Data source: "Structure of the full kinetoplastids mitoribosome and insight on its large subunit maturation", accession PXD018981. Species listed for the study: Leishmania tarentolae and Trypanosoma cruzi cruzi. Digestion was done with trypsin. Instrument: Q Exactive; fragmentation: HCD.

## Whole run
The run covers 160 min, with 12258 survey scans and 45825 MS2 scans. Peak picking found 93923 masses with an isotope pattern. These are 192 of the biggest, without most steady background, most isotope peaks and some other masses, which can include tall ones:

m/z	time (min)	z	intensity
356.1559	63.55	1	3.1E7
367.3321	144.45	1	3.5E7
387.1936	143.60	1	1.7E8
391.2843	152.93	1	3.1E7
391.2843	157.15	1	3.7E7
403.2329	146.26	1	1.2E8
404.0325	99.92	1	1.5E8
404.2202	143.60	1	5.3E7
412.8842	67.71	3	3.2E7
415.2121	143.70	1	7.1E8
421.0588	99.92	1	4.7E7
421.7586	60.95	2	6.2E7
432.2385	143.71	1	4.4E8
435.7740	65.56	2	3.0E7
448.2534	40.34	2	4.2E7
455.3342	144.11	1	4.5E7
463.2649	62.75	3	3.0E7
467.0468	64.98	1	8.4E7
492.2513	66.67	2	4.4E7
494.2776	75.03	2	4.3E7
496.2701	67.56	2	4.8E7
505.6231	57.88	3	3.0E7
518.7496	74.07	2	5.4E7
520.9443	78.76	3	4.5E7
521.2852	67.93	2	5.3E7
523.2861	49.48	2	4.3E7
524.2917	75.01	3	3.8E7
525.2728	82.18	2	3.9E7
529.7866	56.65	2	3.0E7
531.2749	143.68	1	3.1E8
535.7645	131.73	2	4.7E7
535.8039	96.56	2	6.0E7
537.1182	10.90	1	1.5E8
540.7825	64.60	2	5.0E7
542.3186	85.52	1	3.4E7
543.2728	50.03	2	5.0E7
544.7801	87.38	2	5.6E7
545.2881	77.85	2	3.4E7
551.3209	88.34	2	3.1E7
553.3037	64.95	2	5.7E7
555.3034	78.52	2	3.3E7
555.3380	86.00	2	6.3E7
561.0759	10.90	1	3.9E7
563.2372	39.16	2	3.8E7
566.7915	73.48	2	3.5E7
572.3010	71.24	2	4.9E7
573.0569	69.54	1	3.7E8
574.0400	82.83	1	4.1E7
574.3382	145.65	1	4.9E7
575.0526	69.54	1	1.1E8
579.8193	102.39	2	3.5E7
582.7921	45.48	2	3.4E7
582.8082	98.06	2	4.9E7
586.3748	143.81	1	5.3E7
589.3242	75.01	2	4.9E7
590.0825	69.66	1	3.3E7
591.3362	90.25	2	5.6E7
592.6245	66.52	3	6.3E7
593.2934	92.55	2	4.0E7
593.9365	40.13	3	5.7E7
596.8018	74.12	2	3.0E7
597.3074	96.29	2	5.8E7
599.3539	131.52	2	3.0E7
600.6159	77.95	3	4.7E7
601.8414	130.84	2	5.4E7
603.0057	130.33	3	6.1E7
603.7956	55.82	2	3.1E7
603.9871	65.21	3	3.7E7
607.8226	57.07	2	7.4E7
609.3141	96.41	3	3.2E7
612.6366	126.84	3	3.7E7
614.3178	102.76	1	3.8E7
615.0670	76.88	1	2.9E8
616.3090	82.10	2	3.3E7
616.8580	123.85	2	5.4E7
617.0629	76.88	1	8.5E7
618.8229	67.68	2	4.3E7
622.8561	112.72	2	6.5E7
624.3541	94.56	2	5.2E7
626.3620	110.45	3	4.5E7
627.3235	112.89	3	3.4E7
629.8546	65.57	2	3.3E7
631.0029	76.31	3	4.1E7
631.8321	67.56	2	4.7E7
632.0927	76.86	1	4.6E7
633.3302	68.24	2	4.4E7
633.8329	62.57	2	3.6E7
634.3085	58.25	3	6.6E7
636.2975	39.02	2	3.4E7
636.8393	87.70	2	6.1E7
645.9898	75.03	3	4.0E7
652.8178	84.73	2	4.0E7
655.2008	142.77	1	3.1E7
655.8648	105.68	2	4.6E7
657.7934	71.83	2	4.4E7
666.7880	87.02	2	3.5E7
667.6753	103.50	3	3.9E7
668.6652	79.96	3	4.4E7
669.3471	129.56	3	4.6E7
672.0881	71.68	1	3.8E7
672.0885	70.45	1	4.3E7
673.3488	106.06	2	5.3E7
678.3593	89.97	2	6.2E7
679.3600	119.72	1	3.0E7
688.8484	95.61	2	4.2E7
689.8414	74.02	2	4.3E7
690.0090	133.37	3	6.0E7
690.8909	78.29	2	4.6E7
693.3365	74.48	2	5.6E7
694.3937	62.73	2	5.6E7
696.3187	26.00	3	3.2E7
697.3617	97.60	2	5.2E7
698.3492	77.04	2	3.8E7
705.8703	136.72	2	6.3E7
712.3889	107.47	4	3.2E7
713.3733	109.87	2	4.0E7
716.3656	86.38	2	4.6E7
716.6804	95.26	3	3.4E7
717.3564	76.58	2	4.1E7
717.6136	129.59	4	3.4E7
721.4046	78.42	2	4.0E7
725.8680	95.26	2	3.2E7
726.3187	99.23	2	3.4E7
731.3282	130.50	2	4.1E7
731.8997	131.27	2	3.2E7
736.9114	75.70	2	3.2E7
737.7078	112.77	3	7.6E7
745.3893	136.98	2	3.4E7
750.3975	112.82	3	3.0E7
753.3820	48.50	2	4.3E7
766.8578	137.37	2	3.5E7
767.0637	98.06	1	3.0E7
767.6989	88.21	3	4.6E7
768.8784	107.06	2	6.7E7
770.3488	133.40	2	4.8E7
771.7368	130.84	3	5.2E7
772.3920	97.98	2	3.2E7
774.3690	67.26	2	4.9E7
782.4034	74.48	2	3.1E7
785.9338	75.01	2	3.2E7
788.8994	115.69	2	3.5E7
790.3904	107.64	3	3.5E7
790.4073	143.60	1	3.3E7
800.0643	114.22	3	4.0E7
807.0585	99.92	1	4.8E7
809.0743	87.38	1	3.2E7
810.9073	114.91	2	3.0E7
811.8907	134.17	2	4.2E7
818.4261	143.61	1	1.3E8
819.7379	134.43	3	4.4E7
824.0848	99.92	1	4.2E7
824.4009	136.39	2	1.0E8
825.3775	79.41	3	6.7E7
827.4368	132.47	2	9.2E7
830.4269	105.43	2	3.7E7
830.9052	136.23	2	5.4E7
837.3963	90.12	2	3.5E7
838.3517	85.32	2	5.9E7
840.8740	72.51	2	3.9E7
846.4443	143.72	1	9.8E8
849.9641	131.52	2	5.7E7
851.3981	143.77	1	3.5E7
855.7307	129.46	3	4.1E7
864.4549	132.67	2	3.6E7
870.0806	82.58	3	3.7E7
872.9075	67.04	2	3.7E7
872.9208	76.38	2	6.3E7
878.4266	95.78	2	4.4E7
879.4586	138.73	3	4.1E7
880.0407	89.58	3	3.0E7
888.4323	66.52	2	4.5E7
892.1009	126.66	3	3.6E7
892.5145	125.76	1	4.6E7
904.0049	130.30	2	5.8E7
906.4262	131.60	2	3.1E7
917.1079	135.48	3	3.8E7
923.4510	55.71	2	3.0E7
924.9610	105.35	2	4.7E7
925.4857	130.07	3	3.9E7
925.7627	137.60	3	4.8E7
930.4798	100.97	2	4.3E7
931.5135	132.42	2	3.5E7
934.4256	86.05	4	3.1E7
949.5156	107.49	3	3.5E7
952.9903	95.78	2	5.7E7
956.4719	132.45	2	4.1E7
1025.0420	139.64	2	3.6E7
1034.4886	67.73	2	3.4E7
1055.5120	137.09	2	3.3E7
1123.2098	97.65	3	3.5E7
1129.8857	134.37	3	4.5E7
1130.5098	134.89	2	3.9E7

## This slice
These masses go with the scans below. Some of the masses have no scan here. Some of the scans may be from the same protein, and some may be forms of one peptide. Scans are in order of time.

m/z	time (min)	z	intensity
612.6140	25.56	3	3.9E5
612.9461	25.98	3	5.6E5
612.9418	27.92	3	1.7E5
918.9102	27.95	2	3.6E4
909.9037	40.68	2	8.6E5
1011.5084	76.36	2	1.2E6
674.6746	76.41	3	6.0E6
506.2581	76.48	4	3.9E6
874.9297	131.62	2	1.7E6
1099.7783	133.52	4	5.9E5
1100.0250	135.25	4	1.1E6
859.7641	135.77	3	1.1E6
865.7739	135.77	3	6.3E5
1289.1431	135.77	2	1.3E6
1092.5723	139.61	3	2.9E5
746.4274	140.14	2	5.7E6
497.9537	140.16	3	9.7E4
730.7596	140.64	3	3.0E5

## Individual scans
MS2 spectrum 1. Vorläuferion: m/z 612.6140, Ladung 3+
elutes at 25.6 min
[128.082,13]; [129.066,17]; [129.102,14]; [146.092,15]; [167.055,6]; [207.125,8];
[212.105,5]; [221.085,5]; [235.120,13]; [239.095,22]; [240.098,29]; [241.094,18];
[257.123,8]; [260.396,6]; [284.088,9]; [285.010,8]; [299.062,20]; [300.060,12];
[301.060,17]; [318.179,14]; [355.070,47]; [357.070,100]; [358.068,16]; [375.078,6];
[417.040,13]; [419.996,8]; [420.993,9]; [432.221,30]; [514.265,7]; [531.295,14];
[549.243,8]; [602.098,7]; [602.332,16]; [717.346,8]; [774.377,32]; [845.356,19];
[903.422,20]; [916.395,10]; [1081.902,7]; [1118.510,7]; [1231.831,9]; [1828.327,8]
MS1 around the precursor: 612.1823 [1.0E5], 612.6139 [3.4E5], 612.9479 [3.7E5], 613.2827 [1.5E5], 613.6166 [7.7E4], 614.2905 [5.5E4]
Peaks accounted for: 129.10 y1-H2O, 240.10 b2-NH3, 257.12 b2, 318.18 y3, 432.22 y4, 514.27 y5-NH3, 531.30 y5, 549.24 internal PHEGQ, 602.33 y6, 717.35 y7, 774.38 y8, 845.36 b17++, 903.42 y9, 916.40 b9-NH3
Putative peptide: QQPHEGQGAEGDAVNGNK
Assignment confidence: very high
Could also be: none in contention
Protein: Uncharacterized protein (LtaPh_1405900, A0A640KBM2)

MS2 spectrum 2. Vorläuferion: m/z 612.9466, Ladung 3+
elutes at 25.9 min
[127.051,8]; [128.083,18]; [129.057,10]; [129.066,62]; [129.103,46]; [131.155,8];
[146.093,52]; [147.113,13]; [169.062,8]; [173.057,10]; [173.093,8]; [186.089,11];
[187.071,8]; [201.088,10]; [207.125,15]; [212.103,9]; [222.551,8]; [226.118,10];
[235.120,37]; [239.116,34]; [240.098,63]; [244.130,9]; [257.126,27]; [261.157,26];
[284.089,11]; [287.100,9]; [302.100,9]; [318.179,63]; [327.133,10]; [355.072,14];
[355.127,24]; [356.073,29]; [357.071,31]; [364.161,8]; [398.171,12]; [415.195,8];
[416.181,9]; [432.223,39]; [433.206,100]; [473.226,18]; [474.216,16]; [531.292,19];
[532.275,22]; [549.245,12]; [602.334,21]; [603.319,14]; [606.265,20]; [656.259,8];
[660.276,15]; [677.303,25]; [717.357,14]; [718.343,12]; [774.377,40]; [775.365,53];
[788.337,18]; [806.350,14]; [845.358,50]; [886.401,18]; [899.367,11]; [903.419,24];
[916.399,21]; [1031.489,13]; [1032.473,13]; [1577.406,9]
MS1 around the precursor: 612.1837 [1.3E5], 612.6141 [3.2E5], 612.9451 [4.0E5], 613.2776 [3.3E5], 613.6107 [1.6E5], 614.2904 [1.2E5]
Relative to scan 1, the neutral mass is about 1.00 Da heavier. Recurring here: scan 1's b2, y3, y4, y5, y6, y7, y8 and y9.
Peaks accounted for: 129.07 internal GA, 129.10 y1-H2O, 147.11 y1, 169.06 internal EG-H2O, 173.06 internal GD, 173.09 internal AE-CO, 187.07 internal EG, 201.09 internal AE, 207.13 internal PH-CO, 226.12 internal QP, 235.12 internal PH, 239.12 b2-H2O, 240.10 b2-NH3, 244.13 y2-NH3, 257.13 b2, 261.16 y2, 284.09 internal EGD-H2O, 302.10 internal EGD, 318.18 y3, 364.16 internal PHE, 415.20 y4-NH3, 432.22 y4, 473.23 b4-H2O, 474.22 b4-NH3, 531.29 y5, 602.33 y6, 660.28 b6-NH3, 677.30 b6, 717.36 y7, 774.38 y8, 788.34 b7-H2O, 806.35 b7, 845.36 b8-H2O, 886.40 y9-NH3, 903.42 y9, 916.40 b9-H2O, 1031.49 y11
Putative peptide: QQPHEGQ[+0.9840]GAEGDAVNGNK
Assignment confidence: low
Could also be: QQPHEGQGAEGDAVN[+0.9840]GNK - very low; QQPHEGQGAEGDAVNGNK via the M+1 peak - very low
The extra dalton could be deamidation or an isotope peak.
Protein: Uncharacterized protein (LtaPh_1405900, A0A640KBM2)

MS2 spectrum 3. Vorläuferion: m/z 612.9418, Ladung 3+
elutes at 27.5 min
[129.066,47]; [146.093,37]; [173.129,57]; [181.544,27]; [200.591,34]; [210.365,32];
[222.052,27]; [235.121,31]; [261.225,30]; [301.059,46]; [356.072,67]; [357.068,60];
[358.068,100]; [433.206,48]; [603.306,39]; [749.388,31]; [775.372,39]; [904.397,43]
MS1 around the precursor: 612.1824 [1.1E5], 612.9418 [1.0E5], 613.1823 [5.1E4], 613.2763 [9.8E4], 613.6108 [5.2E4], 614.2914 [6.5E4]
Peaks accounted for: 433.21 y4, 603.31 y6, 775.37 y8, 904.40 y9
Putative peptide: QQPHEGQGAEGDAVN[+0.9840]GNK
Assignment confidence: low
Could also be: QQPHEGQGAEGDAVNGN[+0.9840]K - very low
The doubt is over which residue is modified.
Protein: Uncharacterized protein (LtaPh_1405900, A0A640KBM2), if the peptide is right

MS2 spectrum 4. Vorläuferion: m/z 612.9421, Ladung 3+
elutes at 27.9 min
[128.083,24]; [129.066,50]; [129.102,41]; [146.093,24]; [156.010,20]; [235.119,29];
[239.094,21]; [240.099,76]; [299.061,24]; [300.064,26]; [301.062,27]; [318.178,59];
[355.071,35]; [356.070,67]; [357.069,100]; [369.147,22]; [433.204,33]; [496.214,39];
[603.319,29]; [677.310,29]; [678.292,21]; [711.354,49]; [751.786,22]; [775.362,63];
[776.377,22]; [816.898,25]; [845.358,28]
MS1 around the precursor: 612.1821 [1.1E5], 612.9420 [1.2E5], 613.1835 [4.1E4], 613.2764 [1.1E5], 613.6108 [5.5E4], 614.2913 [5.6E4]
Relative to scan 1, the neutral mass is about 0.98 Da heavier. Shared peaks include scan 1's y3. Moved by the same mass: that scan's y4 to 433.20, y6 to 603.32, y8 to 775.36.
Peaks accounted for: 129.10 y1-H2O, 240.10 b2-NH3, 318.18 y3, 433.20 y4, 603.32 y6, 677.31 b6, 775.36 y8, 845.36 b8-NH3
Putative peptide: QQPHEGQGAEGDAVN[+0.9840]GNK
Assignment confidence: high
Could also be: none in contention
Protein: Uncharacterized protein (LtaPh_1405900, A0A640KBM2)

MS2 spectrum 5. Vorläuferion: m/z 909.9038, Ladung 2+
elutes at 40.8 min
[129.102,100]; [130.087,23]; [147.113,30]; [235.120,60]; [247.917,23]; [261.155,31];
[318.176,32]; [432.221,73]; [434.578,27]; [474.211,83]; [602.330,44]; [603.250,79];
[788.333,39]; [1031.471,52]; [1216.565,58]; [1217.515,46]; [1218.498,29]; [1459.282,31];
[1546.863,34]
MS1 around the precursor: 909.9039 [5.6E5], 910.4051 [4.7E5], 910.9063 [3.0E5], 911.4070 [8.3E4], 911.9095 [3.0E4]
Relative to scan 1, the neutral mass is about 17.03 Da lighter. The peaks in common include that scan's y3, y4 and y6.
Peaks accounted for: 129.10 y1-H2O, 130.09 y1-NH3, 147.11 y1, 235.12 internal PH, 261.16 y2, 318.18 y3, 432.22 y4, 474.21 b4, 602.33 y6, 603.25 b5, 788.33 b7, 1031.47 y11, 1216.57 y13
Putative peptide: [-17.0265]-QQPHEGQGAEGDAVNGNK
Assignment confidence: high
Could also be: none in contention
Protein: Uncharacterized protein (LtaPh_1405900, A0A640KBM2)

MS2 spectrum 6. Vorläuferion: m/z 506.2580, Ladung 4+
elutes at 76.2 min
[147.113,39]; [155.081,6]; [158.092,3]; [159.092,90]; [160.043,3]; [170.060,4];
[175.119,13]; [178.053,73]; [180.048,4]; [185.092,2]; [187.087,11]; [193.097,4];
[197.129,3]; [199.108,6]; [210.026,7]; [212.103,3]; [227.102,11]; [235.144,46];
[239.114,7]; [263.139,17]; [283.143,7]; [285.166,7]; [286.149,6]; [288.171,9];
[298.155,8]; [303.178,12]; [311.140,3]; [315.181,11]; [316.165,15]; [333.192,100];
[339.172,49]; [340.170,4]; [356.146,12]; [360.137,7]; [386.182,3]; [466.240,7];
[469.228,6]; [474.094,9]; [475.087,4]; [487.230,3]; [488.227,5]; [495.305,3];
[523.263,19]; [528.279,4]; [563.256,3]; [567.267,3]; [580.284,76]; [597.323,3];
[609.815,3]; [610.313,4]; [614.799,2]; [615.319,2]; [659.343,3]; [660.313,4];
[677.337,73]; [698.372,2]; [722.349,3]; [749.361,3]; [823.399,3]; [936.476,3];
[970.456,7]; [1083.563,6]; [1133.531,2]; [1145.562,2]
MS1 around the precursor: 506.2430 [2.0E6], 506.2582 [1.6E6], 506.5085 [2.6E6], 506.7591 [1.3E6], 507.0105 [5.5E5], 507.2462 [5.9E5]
Peaks accounted for: 158.09 y1-NH3, 175.12 y1, 212.10 internal PGG, 235.14 a2, 263.14 b2, 285.17 y2-H2O, 286.15 y2-NH3, 303.18 y2, 339.17 y6++, 356.15 internal PEE, 386.18 internal FTH, 466.24 y3, 469.23 internal PEEL, 487.23 internal FTHT, 523.26 y4, 563.26 y5-NH3, 580.28 y5, 660.31 y6-NH3, 677.34 y6, 749.36 b6, 1145.56 y10
Putative peptide: VYFTHTKPEELPGGYQR
Assignment confidence: very high
Could also be: none in contention
Protein: Uncharacterized protein (LtaPh_1405900, A0A640KBM2)

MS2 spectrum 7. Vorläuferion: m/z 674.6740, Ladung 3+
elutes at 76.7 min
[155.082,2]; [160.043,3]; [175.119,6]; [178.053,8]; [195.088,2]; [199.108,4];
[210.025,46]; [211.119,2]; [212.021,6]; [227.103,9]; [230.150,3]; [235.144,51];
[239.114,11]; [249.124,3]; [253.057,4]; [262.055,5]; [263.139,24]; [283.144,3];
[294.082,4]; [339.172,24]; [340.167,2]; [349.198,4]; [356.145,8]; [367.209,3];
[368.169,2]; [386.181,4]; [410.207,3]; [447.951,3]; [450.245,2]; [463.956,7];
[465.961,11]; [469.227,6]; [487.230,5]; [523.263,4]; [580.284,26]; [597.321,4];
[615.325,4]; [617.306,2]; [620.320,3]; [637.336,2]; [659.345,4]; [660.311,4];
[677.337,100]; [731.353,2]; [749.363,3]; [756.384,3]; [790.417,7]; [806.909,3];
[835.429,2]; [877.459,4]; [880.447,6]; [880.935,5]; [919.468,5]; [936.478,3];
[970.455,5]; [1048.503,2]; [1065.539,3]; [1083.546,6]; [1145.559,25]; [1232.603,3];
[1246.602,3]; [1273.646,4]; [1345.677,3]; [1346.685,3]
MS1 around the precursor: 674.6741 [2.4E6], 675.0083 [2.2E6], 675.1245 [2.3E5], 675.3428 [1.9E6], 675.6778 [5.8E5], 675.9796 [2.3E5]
Same neutral mass as scan 6, in a different charge state and at about the same time. Shared peaks include scan 6's b2, b6, y1, y4, y5, y6, y6++ and y10.
Peaks accounted for: 155.08 internal PG, 175.12 y1, 199.11 internal PE-CO, 211.12 internal TH-CO, 227.10 internal PE, 230.15 internal TK, 235.14 a2, 239.11 internal TH, 249.12 internal FT, 263.14 b2, 339.17 y6++, 349.20 internal HTK-H2O, 356.15 internal PEE, 367.21 internal HTK, 368.17 internal FTH-H2O, 386.18 internal FTH, 410.21 b3, 469.23 internal PEEL, 487.23 internal FTHT, 523.26 y4, 580.28 y5, 637.34 y11++, 660.31 y6-NH3, 677.34 y6, 731.35 b6-H2O, 749.36 b6, 756.38 y13++, 790.42 y7, 806.91 y14++, 877.46 b7, 880.45 y15++, 919.47 y8, 1048.50 y9, 1145.56 y10, 1232.60 b10, 1273.65 y11, 1345.68 b11, 1346.69 b11 iso1
Putative peptide: VYFTHTKPEELPGGYQR
Assignment confidence: very high
Could also be: none in contention
Protein: Uncharacterized protein (LtaPh_1405900, A0A640KBM2)

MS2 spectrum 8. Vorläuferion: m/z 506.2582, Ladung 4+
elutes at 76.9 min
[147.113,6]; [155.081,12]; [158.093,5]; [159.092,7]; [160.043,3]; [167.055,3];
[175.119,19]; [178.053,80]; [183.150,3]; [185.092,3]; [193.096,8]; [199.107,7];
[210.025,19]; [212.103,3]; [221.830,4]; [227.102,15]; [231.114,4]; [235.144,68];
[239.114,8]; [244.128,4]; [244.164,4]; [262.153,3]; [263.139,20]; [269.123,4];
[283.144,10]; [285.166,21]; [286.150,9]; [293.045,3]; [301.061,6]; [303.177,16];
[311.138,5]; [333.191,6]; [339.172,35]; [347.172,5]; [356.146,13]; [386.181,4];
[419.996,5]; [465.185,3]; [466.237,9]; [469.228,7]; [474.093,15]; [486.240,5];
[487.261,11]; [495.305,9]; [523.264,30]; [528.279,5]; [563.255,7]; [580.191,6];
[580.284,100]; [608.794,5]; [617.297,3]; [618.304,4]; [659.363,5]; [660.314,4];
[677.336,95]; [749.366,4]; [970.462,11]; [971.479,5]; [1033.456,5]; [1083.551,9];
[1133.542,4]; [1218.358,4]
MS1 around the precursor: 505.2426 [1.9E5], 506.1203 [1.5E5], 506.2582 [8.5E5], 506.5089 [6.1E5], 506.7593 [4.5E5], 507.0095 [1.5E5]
The same precursor as scan 6. The peaks in common include scan 6's b6, y1, y2, y3, y4, y5, y6 and y6++.
Peaks accounted for: 155.08 internal PG, 158.09 y1-NH3, 175.12 y1, 199.11 internal PE-CO, 212.10 internal PGG, 227.10 internal PE, 235.14 a2, 239.11 internal TH, 263.14 b2, 283.14 internal YF-CO, 285.17 y2-H2O, 286.15 y2-NH3, 303.18 y2, 311.14 internal YF, 339.17 y6++, 356.15 internal PEE, 386.18 internal FTH, 466.24 y3, 469.23 internal PEEL, 523.26 y4, 563.26 y5-NH3, 580.28 y5, 660.31 y6-NH3, 677.34 y6, 749.37 b6
Putative peptide: VYFTHTKPEELPGGYQR
Assignment confidence: very high
Could also be: none in contention
Protein: Uncharacterized protein (LtaPh_1405900, A0A640KBM2)

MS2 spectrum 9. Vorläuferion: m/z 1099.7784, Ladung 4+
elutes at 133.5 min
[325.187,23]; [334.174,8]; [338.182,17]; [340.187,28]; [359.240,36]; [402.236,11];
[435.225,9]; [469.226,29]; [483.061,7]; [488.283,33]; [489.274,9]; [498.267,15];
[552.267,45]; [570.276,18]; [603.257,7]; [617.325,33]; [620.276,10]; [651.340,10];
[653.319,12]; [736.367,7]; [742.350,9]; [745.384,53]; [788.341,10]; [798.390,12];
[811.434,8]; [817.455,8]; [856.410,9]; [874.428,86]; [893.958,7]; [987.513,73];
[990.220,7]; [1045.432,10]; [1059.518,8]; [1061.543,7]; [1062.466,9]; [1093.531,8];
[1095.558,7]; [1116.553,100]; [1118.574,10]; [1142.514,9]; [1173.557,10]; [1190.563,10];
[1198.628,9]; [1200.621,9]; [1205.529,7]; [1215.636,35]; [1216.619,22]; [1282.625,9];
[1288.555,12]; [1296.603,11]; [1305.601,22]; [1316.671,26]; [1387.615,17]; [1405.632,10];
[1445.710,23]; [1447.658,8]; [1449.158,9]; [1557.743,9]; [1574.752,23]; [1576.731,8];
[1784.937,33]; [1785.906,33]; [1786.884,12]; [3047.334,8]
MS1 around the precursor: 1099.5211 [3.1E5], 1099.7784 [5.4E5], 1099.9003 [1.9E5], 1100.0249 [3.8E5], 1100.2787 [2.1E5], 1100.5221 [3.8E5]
Peaks accounted for: 340.19 internal PIE, 359.24 y3, 469.23 internal PIEE, 488.28 y4, 570.28 internal PIEET, 603.26 b5-NH3, 617.33 y5, 620.28 b5, 745.38 y6, 788.34 b16++, 856.41 y7-H2O, 874.43 y7, 987.51 y8, 1045.43 b10-NH3, 1062.47 b10, 1116.55 y9, 1173.56 b23++, 1296.60 b25-H2O++, 1305.60 b25++, 1316.67 y11, 1445.71 y12, 1557.74 y13-NH3, 1574.75 y13
Putative peptide: QQPHEGQGAEGDAVNGNKVAQVMYTPIEETVELEQEEALR via the M+2 peak
Assignment confidence: high
Could also be: none in contention
Protein: Uncharacterized protein (LtaPh_1405900, A0A640KBM2)

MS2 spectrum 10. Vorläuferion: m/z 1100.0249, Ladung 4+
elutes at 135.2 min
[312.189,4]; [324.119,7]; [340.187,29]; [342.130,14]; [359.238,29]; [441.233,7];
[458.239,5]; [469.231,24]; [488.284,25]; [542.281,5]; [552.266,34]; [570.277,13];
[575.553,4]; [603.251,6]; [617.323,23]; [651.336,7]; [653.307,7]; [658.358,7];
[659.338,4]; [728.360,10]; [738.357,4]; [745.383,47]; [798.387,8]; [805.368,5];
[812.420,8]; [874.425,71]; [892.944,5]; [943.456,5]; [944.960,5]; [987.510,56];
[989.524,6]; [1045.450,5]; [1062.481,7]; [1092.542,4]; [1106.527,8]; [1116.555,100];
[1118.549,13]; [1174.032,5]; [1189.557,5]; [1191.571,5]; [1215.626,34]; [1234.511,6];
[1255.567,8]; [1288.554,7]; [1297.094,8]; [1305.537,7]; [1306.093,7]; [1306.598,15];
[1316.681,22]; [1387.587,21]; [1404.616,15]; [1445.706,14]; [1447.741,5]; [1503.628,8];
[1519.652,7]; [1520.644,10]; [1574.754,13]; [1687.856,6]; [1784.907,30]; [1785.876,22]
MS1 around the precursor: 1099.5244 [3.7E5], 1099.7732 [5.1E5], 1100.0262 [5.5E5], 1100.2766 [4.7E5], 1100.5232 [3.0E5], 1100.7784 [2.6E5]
Peaks accounted for: 340.19 internal PIE, 359.24 y3, 441.23 internal TPIE, 469.23 internal PIEE, 488.28 y4, 570.28 internal PIEET, 603.25 b5-NH3, 617.32 y5, 728.36 y6-NH3, 745.38 y6, 805.37 b7, 874.43 y7, 892.94 y15++, 943.46 y16++, 987.51 y8, 1045.45 b10-NH3, 1062.48 b10, 1116.56 y9, 1174.03 b23++, 1215.63 y10, 1234.51 b12, 1255.57 b24++, 1297.09 b25-H2O++, 1305.54 b13, 1306.09 b25++, 1306.60 b25++ iso1, 1316.68 y11, 1387.59 b14-NH3, 1404.62 b14, 1445.71 y12, 1519.65 b15, 1520.64 b15 iso1, 1574.75 y13, 1687.86 y14, 1784.91 y15
Putative peptide: QQPHEGQGAEGDAVN[+0.9840]GNKVAQVMYTPIEETVELEQEEALR via the M+2 peak
Assignment confidence: moderate
Could also be: QQPHEGQGAEGDAVNGN[+0.9840]KVAQVMYTPIEETVELEQEEALR via the M+2 peak - very low
Protein: Uncharacterized protein (LtaPh_1405900, A0A640KBM2)

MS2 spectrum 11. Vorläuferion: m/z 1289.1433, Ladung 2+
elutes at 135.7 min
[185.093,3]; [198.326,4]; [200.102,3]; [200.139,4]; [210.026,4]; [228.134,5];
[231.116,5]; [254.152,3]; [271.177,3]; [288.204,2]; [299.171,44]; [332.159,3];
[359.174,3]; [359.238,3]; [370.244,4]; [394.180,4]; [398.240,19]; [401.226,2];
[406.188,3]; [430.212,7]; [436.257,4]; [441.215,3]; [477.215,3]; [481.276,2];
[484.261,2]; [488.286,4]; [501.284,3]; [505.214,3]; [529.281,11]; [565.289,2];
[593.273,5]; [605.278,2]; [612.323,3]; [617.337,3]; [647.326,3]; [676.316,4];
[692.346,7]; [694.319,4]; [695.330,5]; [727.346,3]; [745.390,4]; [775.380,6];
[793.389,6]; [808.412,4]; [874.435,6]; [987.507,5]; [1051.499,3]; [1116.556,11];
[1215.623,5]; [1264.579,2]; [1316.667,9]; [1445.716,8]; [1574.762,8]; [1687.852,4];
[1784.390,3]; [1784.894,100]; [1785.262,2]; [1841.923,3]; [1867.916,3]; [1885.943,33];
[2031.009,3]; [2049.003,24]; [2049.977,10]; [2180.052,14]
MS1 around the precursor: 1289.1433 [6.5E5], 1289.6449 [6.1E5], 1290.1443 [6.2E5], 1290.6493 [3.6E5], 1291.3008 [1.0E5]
Peaks accounted for: 200.10 internal AQ, 200.14 internal QV-CO, 228.13 internal QV, 231.12 internal VM, 271.18 a3, 288.20 y2, 299.17 b3, 359.17 internal QVM, 359.24 y3, 370.24 a4, 394.18 internal VMY, 398.24 b4, 430.21 internal AQVM, 488.29 y4, 501.28 a5, 529.28 b5, 692.35 b6, 745.39 y6, 775.38 b7-H2O, 793.39 b7, 874.44 y7, 987.51 y8, 1116.56 y9, 1215.62 y10, 1316.67 y11, 1445.72 y12, 1574.76 y13, 1687.85 y14, 1784.89 y15, 1867.92 y16-H2O, 1885.94 y16, 2031.01 y17-H2O, 2049.00 y17, 2180.05 y18
Putative peptide: VAQVMYTPIEETVELEQEEALR
Assignment confidence: very high
Could also be: none in contention
Protein: Uncharacterized protein (LtaPh_1405900, A0A640KBM2)

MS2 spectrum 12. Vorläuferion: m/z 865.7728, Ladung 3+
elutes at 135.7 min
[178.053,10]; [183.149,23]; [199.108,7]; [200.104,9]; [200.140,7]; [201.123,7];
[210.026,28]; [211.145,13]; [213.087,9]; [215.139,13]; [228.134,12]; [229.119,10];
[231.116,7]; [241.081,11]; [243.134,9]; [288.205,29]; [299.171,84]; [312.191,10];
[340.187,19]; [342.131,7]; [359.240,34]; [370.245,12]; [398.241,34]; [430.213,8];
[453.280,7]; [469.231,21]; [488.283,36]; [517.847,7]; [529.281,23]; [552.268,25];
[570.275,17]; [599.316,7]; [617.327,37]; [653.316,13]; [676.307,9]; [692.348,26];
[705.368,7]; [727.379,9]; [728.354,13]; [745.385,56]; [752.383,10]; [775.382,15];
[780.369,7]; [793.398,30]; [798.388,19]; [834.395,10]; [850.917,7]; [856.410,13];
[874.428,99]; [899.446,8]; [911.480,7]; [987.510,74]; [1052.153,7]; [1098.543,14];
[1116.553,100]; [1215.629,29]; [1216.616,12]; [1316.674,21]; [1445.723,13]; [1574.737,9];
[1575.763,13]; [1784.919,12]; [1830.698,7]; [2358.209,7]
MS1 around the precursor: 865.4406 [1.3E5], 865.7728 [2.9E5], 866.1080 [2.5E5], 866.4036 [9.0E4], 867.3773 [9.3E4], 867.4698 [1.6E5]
Peaks accounted for: 200.10 internal AQ, 200.14 internal QV-CO, 201.12 internal TV, 215.14 internal IE-CO, 228.13 internal QV, 229.12 internal VE, 231.12 internal VM, 243.13 internal IE, 288.21 y2, 299.17 b3, 359.24 y3, 370.25 a4, 398.24 b4, 430.21 internal AQVM, 488.28 y4, 529.28 b5, 599.32 y5-H2O, 617.33 y5, 692.35 b6, 727.38 y6-H2O, 728.35 y6-NH3, 745.39 y6, 775.38 b7-H2O, 793.40 b7, 856.41 y7-H2O, 874.43 y7, 987.51 y8, 1116.55 y9, 1215.63 y10, 1316.67 y11, 1445.72 y12, 1574.74 y13
Putative peptide: VAQVMYTP[+15.9949]IEETVELEQEEALR via the M+2 peak
Assignment confidence: high
Could also be: none in contention
Protein: Uncharacterized protein (LtaPh_1405900, A0A640KBM2)

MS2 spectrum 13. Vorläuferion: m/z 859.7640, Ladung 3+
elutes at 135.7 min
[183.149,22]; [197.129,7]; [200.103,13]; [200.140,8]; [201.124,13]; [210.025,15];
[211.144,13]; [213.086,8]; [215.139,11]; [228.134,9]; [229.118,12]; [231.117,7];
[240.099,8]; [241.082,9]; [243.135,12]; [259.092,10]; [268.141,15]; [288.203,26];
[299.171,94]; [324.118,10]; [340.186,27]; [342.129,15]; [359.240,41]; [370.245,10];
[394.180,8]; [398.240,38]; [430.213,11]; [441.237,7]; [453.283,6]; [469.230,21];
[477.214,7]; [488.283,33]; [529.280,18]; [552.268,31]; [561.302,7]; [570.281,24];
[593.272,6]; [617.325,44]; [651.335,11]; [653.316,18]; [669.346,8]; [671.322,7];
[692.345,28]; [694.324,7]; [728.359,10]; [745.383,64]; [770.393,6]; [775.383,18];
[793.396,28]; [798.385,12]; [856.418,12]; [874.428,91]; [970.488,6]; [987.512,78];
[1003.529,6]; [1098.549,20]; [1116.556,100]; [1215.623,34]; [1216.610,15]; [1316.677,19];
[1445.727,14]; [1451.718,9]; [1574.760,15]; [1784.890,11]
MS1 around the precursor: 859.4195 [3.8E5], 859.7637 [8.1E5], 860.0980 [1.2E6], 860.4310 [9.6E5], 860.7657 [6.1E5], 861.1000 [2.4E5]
Same neutral mass as scan 11, in a different charge state and at about the same time. The peaks in common include that scan's y7, y8, y9, y10, y11, y12, y13 and y15.
Peaks accounted for: 183.15 internal PI-CO, 200.10 internal AQ, 200.14 internal QV-CO, 201.12 internal TV, 211.14 internal PI, 215.14 internal IE-CO, 228.13 internal QV, 229.12 internal VE, 231.12 internal VM, 241.08 internal EE-H2O, 243.14 internal IE, 259.09 internal EE, 288.20 y2, 299.17 b3, 340.19 internal PIE, 359.24 y3, 370.25 a4, 394.18 internal VMY, 398.24 b4, 430.21 internal AQVM, 441.24 internal TPIE, 469.23 internal PIEE, 488.28 y4, 529.28 b5, 570.28 internal PIEET, 617.33 y5, 669.35 internal PIEETV, 692.35 b6, 728.36 y6-NH3, 745.38 y6, 775.38 b7-H2O, 793.40 b7, 856.42 y7-H2O, 874.43 y7, 970.49 y8-NH3, 987.51 y8, 1003.53 b9, 1098.55 y9-H2O, 1116.56 y9, 1215.62 y10, 1316.68 y11, 1445.73 y12, 1574.76 y13, 1784.89 y15
Putative peptide: VAQVMYTPIEETVELEQEEALR
Assignment confidence: very high
Could also be: none in contention
Protein: Uncharacterized protein (LtaPh_1405900, A0A640KBM2)

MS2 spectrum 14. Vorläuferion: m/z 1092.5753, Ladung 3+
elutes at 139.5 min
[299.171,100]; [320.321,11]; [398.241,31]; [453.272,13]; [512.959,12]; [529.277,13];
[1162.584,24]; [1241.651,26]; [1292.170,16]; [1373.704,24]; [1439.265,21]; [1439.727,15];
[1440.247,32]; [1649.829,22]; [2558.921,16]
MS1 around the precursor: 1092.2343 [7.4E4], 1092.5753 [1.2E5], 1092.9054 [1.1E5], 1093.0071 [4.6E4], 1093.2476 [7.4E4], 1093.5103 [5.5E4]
Peaks accounted for: 299.17 b3, 398.24 b4, 529.28 b5, 1241.65 y21++, 1292.17 y22++, 1373.70 y23++
Putative peptide: VAQVMYTPIEETVELEQEEALRTLVLDR via the M+1 peak
Assignment confidence: low
Could also be: none in contention
Protein: Uncharacterized protein (LtaPh_1405900, A0A640KBM2), if the peptide is right

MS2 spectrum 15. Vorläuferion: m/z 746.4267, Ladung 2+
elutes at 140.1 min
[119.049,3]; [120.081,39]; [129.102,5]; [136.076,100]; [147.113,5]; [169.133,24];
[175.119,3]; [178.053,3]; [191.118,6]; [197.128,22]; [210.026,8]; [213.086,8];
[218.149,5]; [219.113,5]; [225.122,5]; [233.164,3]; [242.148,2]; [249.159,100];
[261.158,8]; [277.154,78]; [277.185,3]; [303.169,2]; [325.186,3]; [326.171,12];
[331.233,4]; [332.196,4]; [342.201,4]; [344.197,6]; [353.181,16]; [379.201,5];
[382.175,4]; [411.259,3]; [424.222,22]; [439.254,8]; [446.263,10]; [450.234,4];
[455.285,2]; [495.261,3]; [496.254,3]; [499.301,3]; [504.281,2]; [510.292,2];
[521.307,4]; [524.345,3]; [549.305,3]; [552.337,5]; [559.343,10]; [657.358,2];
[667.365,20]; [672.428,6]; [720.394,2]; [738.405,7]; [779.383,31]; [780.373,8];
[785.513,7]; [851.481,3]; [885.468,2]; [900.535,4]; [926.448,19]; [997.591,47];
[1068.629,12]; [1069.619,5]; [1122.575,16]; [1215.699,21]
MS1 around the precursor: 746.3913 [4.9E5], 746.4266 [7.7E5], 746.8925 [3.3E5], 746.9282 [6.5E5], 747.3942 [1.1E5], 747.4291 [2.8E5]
Peaks accounted for: 120.08 immonium F, 129.10 y1-H2O, 136.08 immonium Y, 147.11 y1, 191.12 internal FA-CO, 213.09 internal PD, 218.15 y2, 219.11 internal FA, 233.16 internal LF-CO, 249.16 a2, 261.16 internal LF, 277.15 b2, 326.17 internal PDL, 331.23 y3, 332.20 internal LFA, 342.20 internal DLL, 424.22 b3, 439.25 internal PDLL, 446.26 y4, 455.29 internal DLLL, 495.26 b4, 499.30 y9++, 552.34 internal PDLLL, 559.34 y5, 667.37 internal PDLLLD, 672.43 y6, 785.51 y7, 900.54 y8, 997.59 y9, 1068.63 y10, 1215.70 y11
Putative peptide: YLFAPDLLLDIAK
Assignment confidence: very high
Could also be: none in contention
Protein: Uncharacterized protein (LtaPh_1405900, A0A640KBM2)

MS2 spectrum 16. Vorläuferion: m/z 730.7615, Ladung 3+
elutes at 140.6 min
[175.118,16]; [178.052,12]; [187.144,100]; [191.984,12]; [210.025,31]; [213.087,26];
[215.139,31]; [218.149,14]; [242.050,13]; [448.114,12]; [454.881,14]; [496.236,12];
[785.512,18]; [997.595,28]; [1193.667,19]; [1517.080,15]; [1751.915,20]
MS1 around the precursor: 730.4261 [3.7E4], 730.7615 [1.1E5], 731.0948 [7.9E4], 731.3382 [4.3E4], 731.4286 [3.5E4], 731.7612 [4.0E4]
Peaks accounted for: 187.14 a2, 213.09 internal PD, 215.14 b2, 218.15 y2, 785.51 y7, 997.60 y9
Putative peptide: TLVLDRYLFAPDLLLDIAK via the M+1 peak
Assignment confidence: low
Could also be: none in contention
Protein: Uncharacterized protein (LtaPh_1405900, A0A640KBM2), if the peptide is right

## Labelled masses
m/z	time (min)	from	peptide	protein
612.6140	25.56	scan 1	QQPHEGQGAEGDAVNGNK	Uncharacterized protein (A0A640KBM2)
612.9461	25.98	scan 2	QQPHEGQ[+0.9840]GAEGDAVNGNK (uncertain)	Uncharacterized protein (A0A640KBM2)
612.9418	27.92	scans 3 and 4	QQPHEGQGAEGDAVN[+0.9840]GNK	Uncharacterized protein (A0A640KBM2)
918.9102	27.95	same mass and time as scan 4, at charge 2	QQPHEGQGAEGDAVN[+0.9840]GNK	Uncharacterized protein (A0A640KBM2)
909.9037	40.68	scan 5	[-17.0265]-QQPHEGQGAEGDAVNGNK	Uncharacterized protein (A0A640KBM2)
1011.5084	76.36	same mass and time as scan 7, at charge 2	VYFTHTKPEELPGGYQR	Uncharacterized protein (A0A640KBM2)
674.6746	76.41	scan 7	VYFTHTKPEELPGGYQR	Uncharacterized protein (A0A640KBM2)
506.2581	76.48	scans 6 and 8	VYFTHTKPEELPGGYQR	Uncharacterized protein (A0A640KBM2)
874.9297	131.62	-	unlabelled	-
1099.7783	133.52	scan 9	QQPHEGQGAEGDAVNGNKVAQVMYTPIEETVELEQEEALR via the M+2 peak	Uncharacterized protein (A0A640KBM2)
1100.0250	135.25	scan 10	QQPHEGQGAEGDAVN[+0.9840]GNKVAQVMYTPIEETVELEQEEALR via the M+2 peak (uncertain)	Uncharacterized protein (A0A640KBM2)
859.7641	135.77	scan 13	VAQVMYTPIEETVELEQEEALR	Uncharacterized protein (A0A640KBM2)
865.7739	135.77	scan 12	VAQVMYTP[+15.9949]IEETVELEQEEALR via the M+2 peak	Uncharacterized protein (A0A640KBM2)
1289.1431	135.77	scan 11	VAQVMYTPIEETVELEQEEALR	Uncharacterized protein (A0A640KBM2)
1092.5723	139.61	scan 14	VAQVMYTPIEETVELEQEEALRTLVLDR via the M+1 peak (uncertain)	Uncharacterized protein (A0A640KBM2), if the peptide is right
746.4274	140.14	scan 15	YLFAPDLLLDIAK	Uncharacterized protein (A0A640KBM2)
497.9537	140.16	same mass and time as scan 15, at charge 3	YLFAPDLLLDIAK	Uncharacterized protein (A0A640KBM2)
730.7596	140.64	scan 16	TLVLDRYLFAPDLLLDIAK via the M+1 peak (uncertain)	Uncharacterized protein (A0A640KBM2), if the peptide is right

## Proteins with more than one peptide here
- Scans 1, 2, 4, 5, 6, 7, 8, 9, 10, 11, 12, 13 and 15: 5 peptides of Uncharacterized protein (LtaPh_1405900, A0A640KBM2). These scans cover residues 313-369 and 376-388 of its 495 residues. Scans 3, 14 and 16 may belong here too.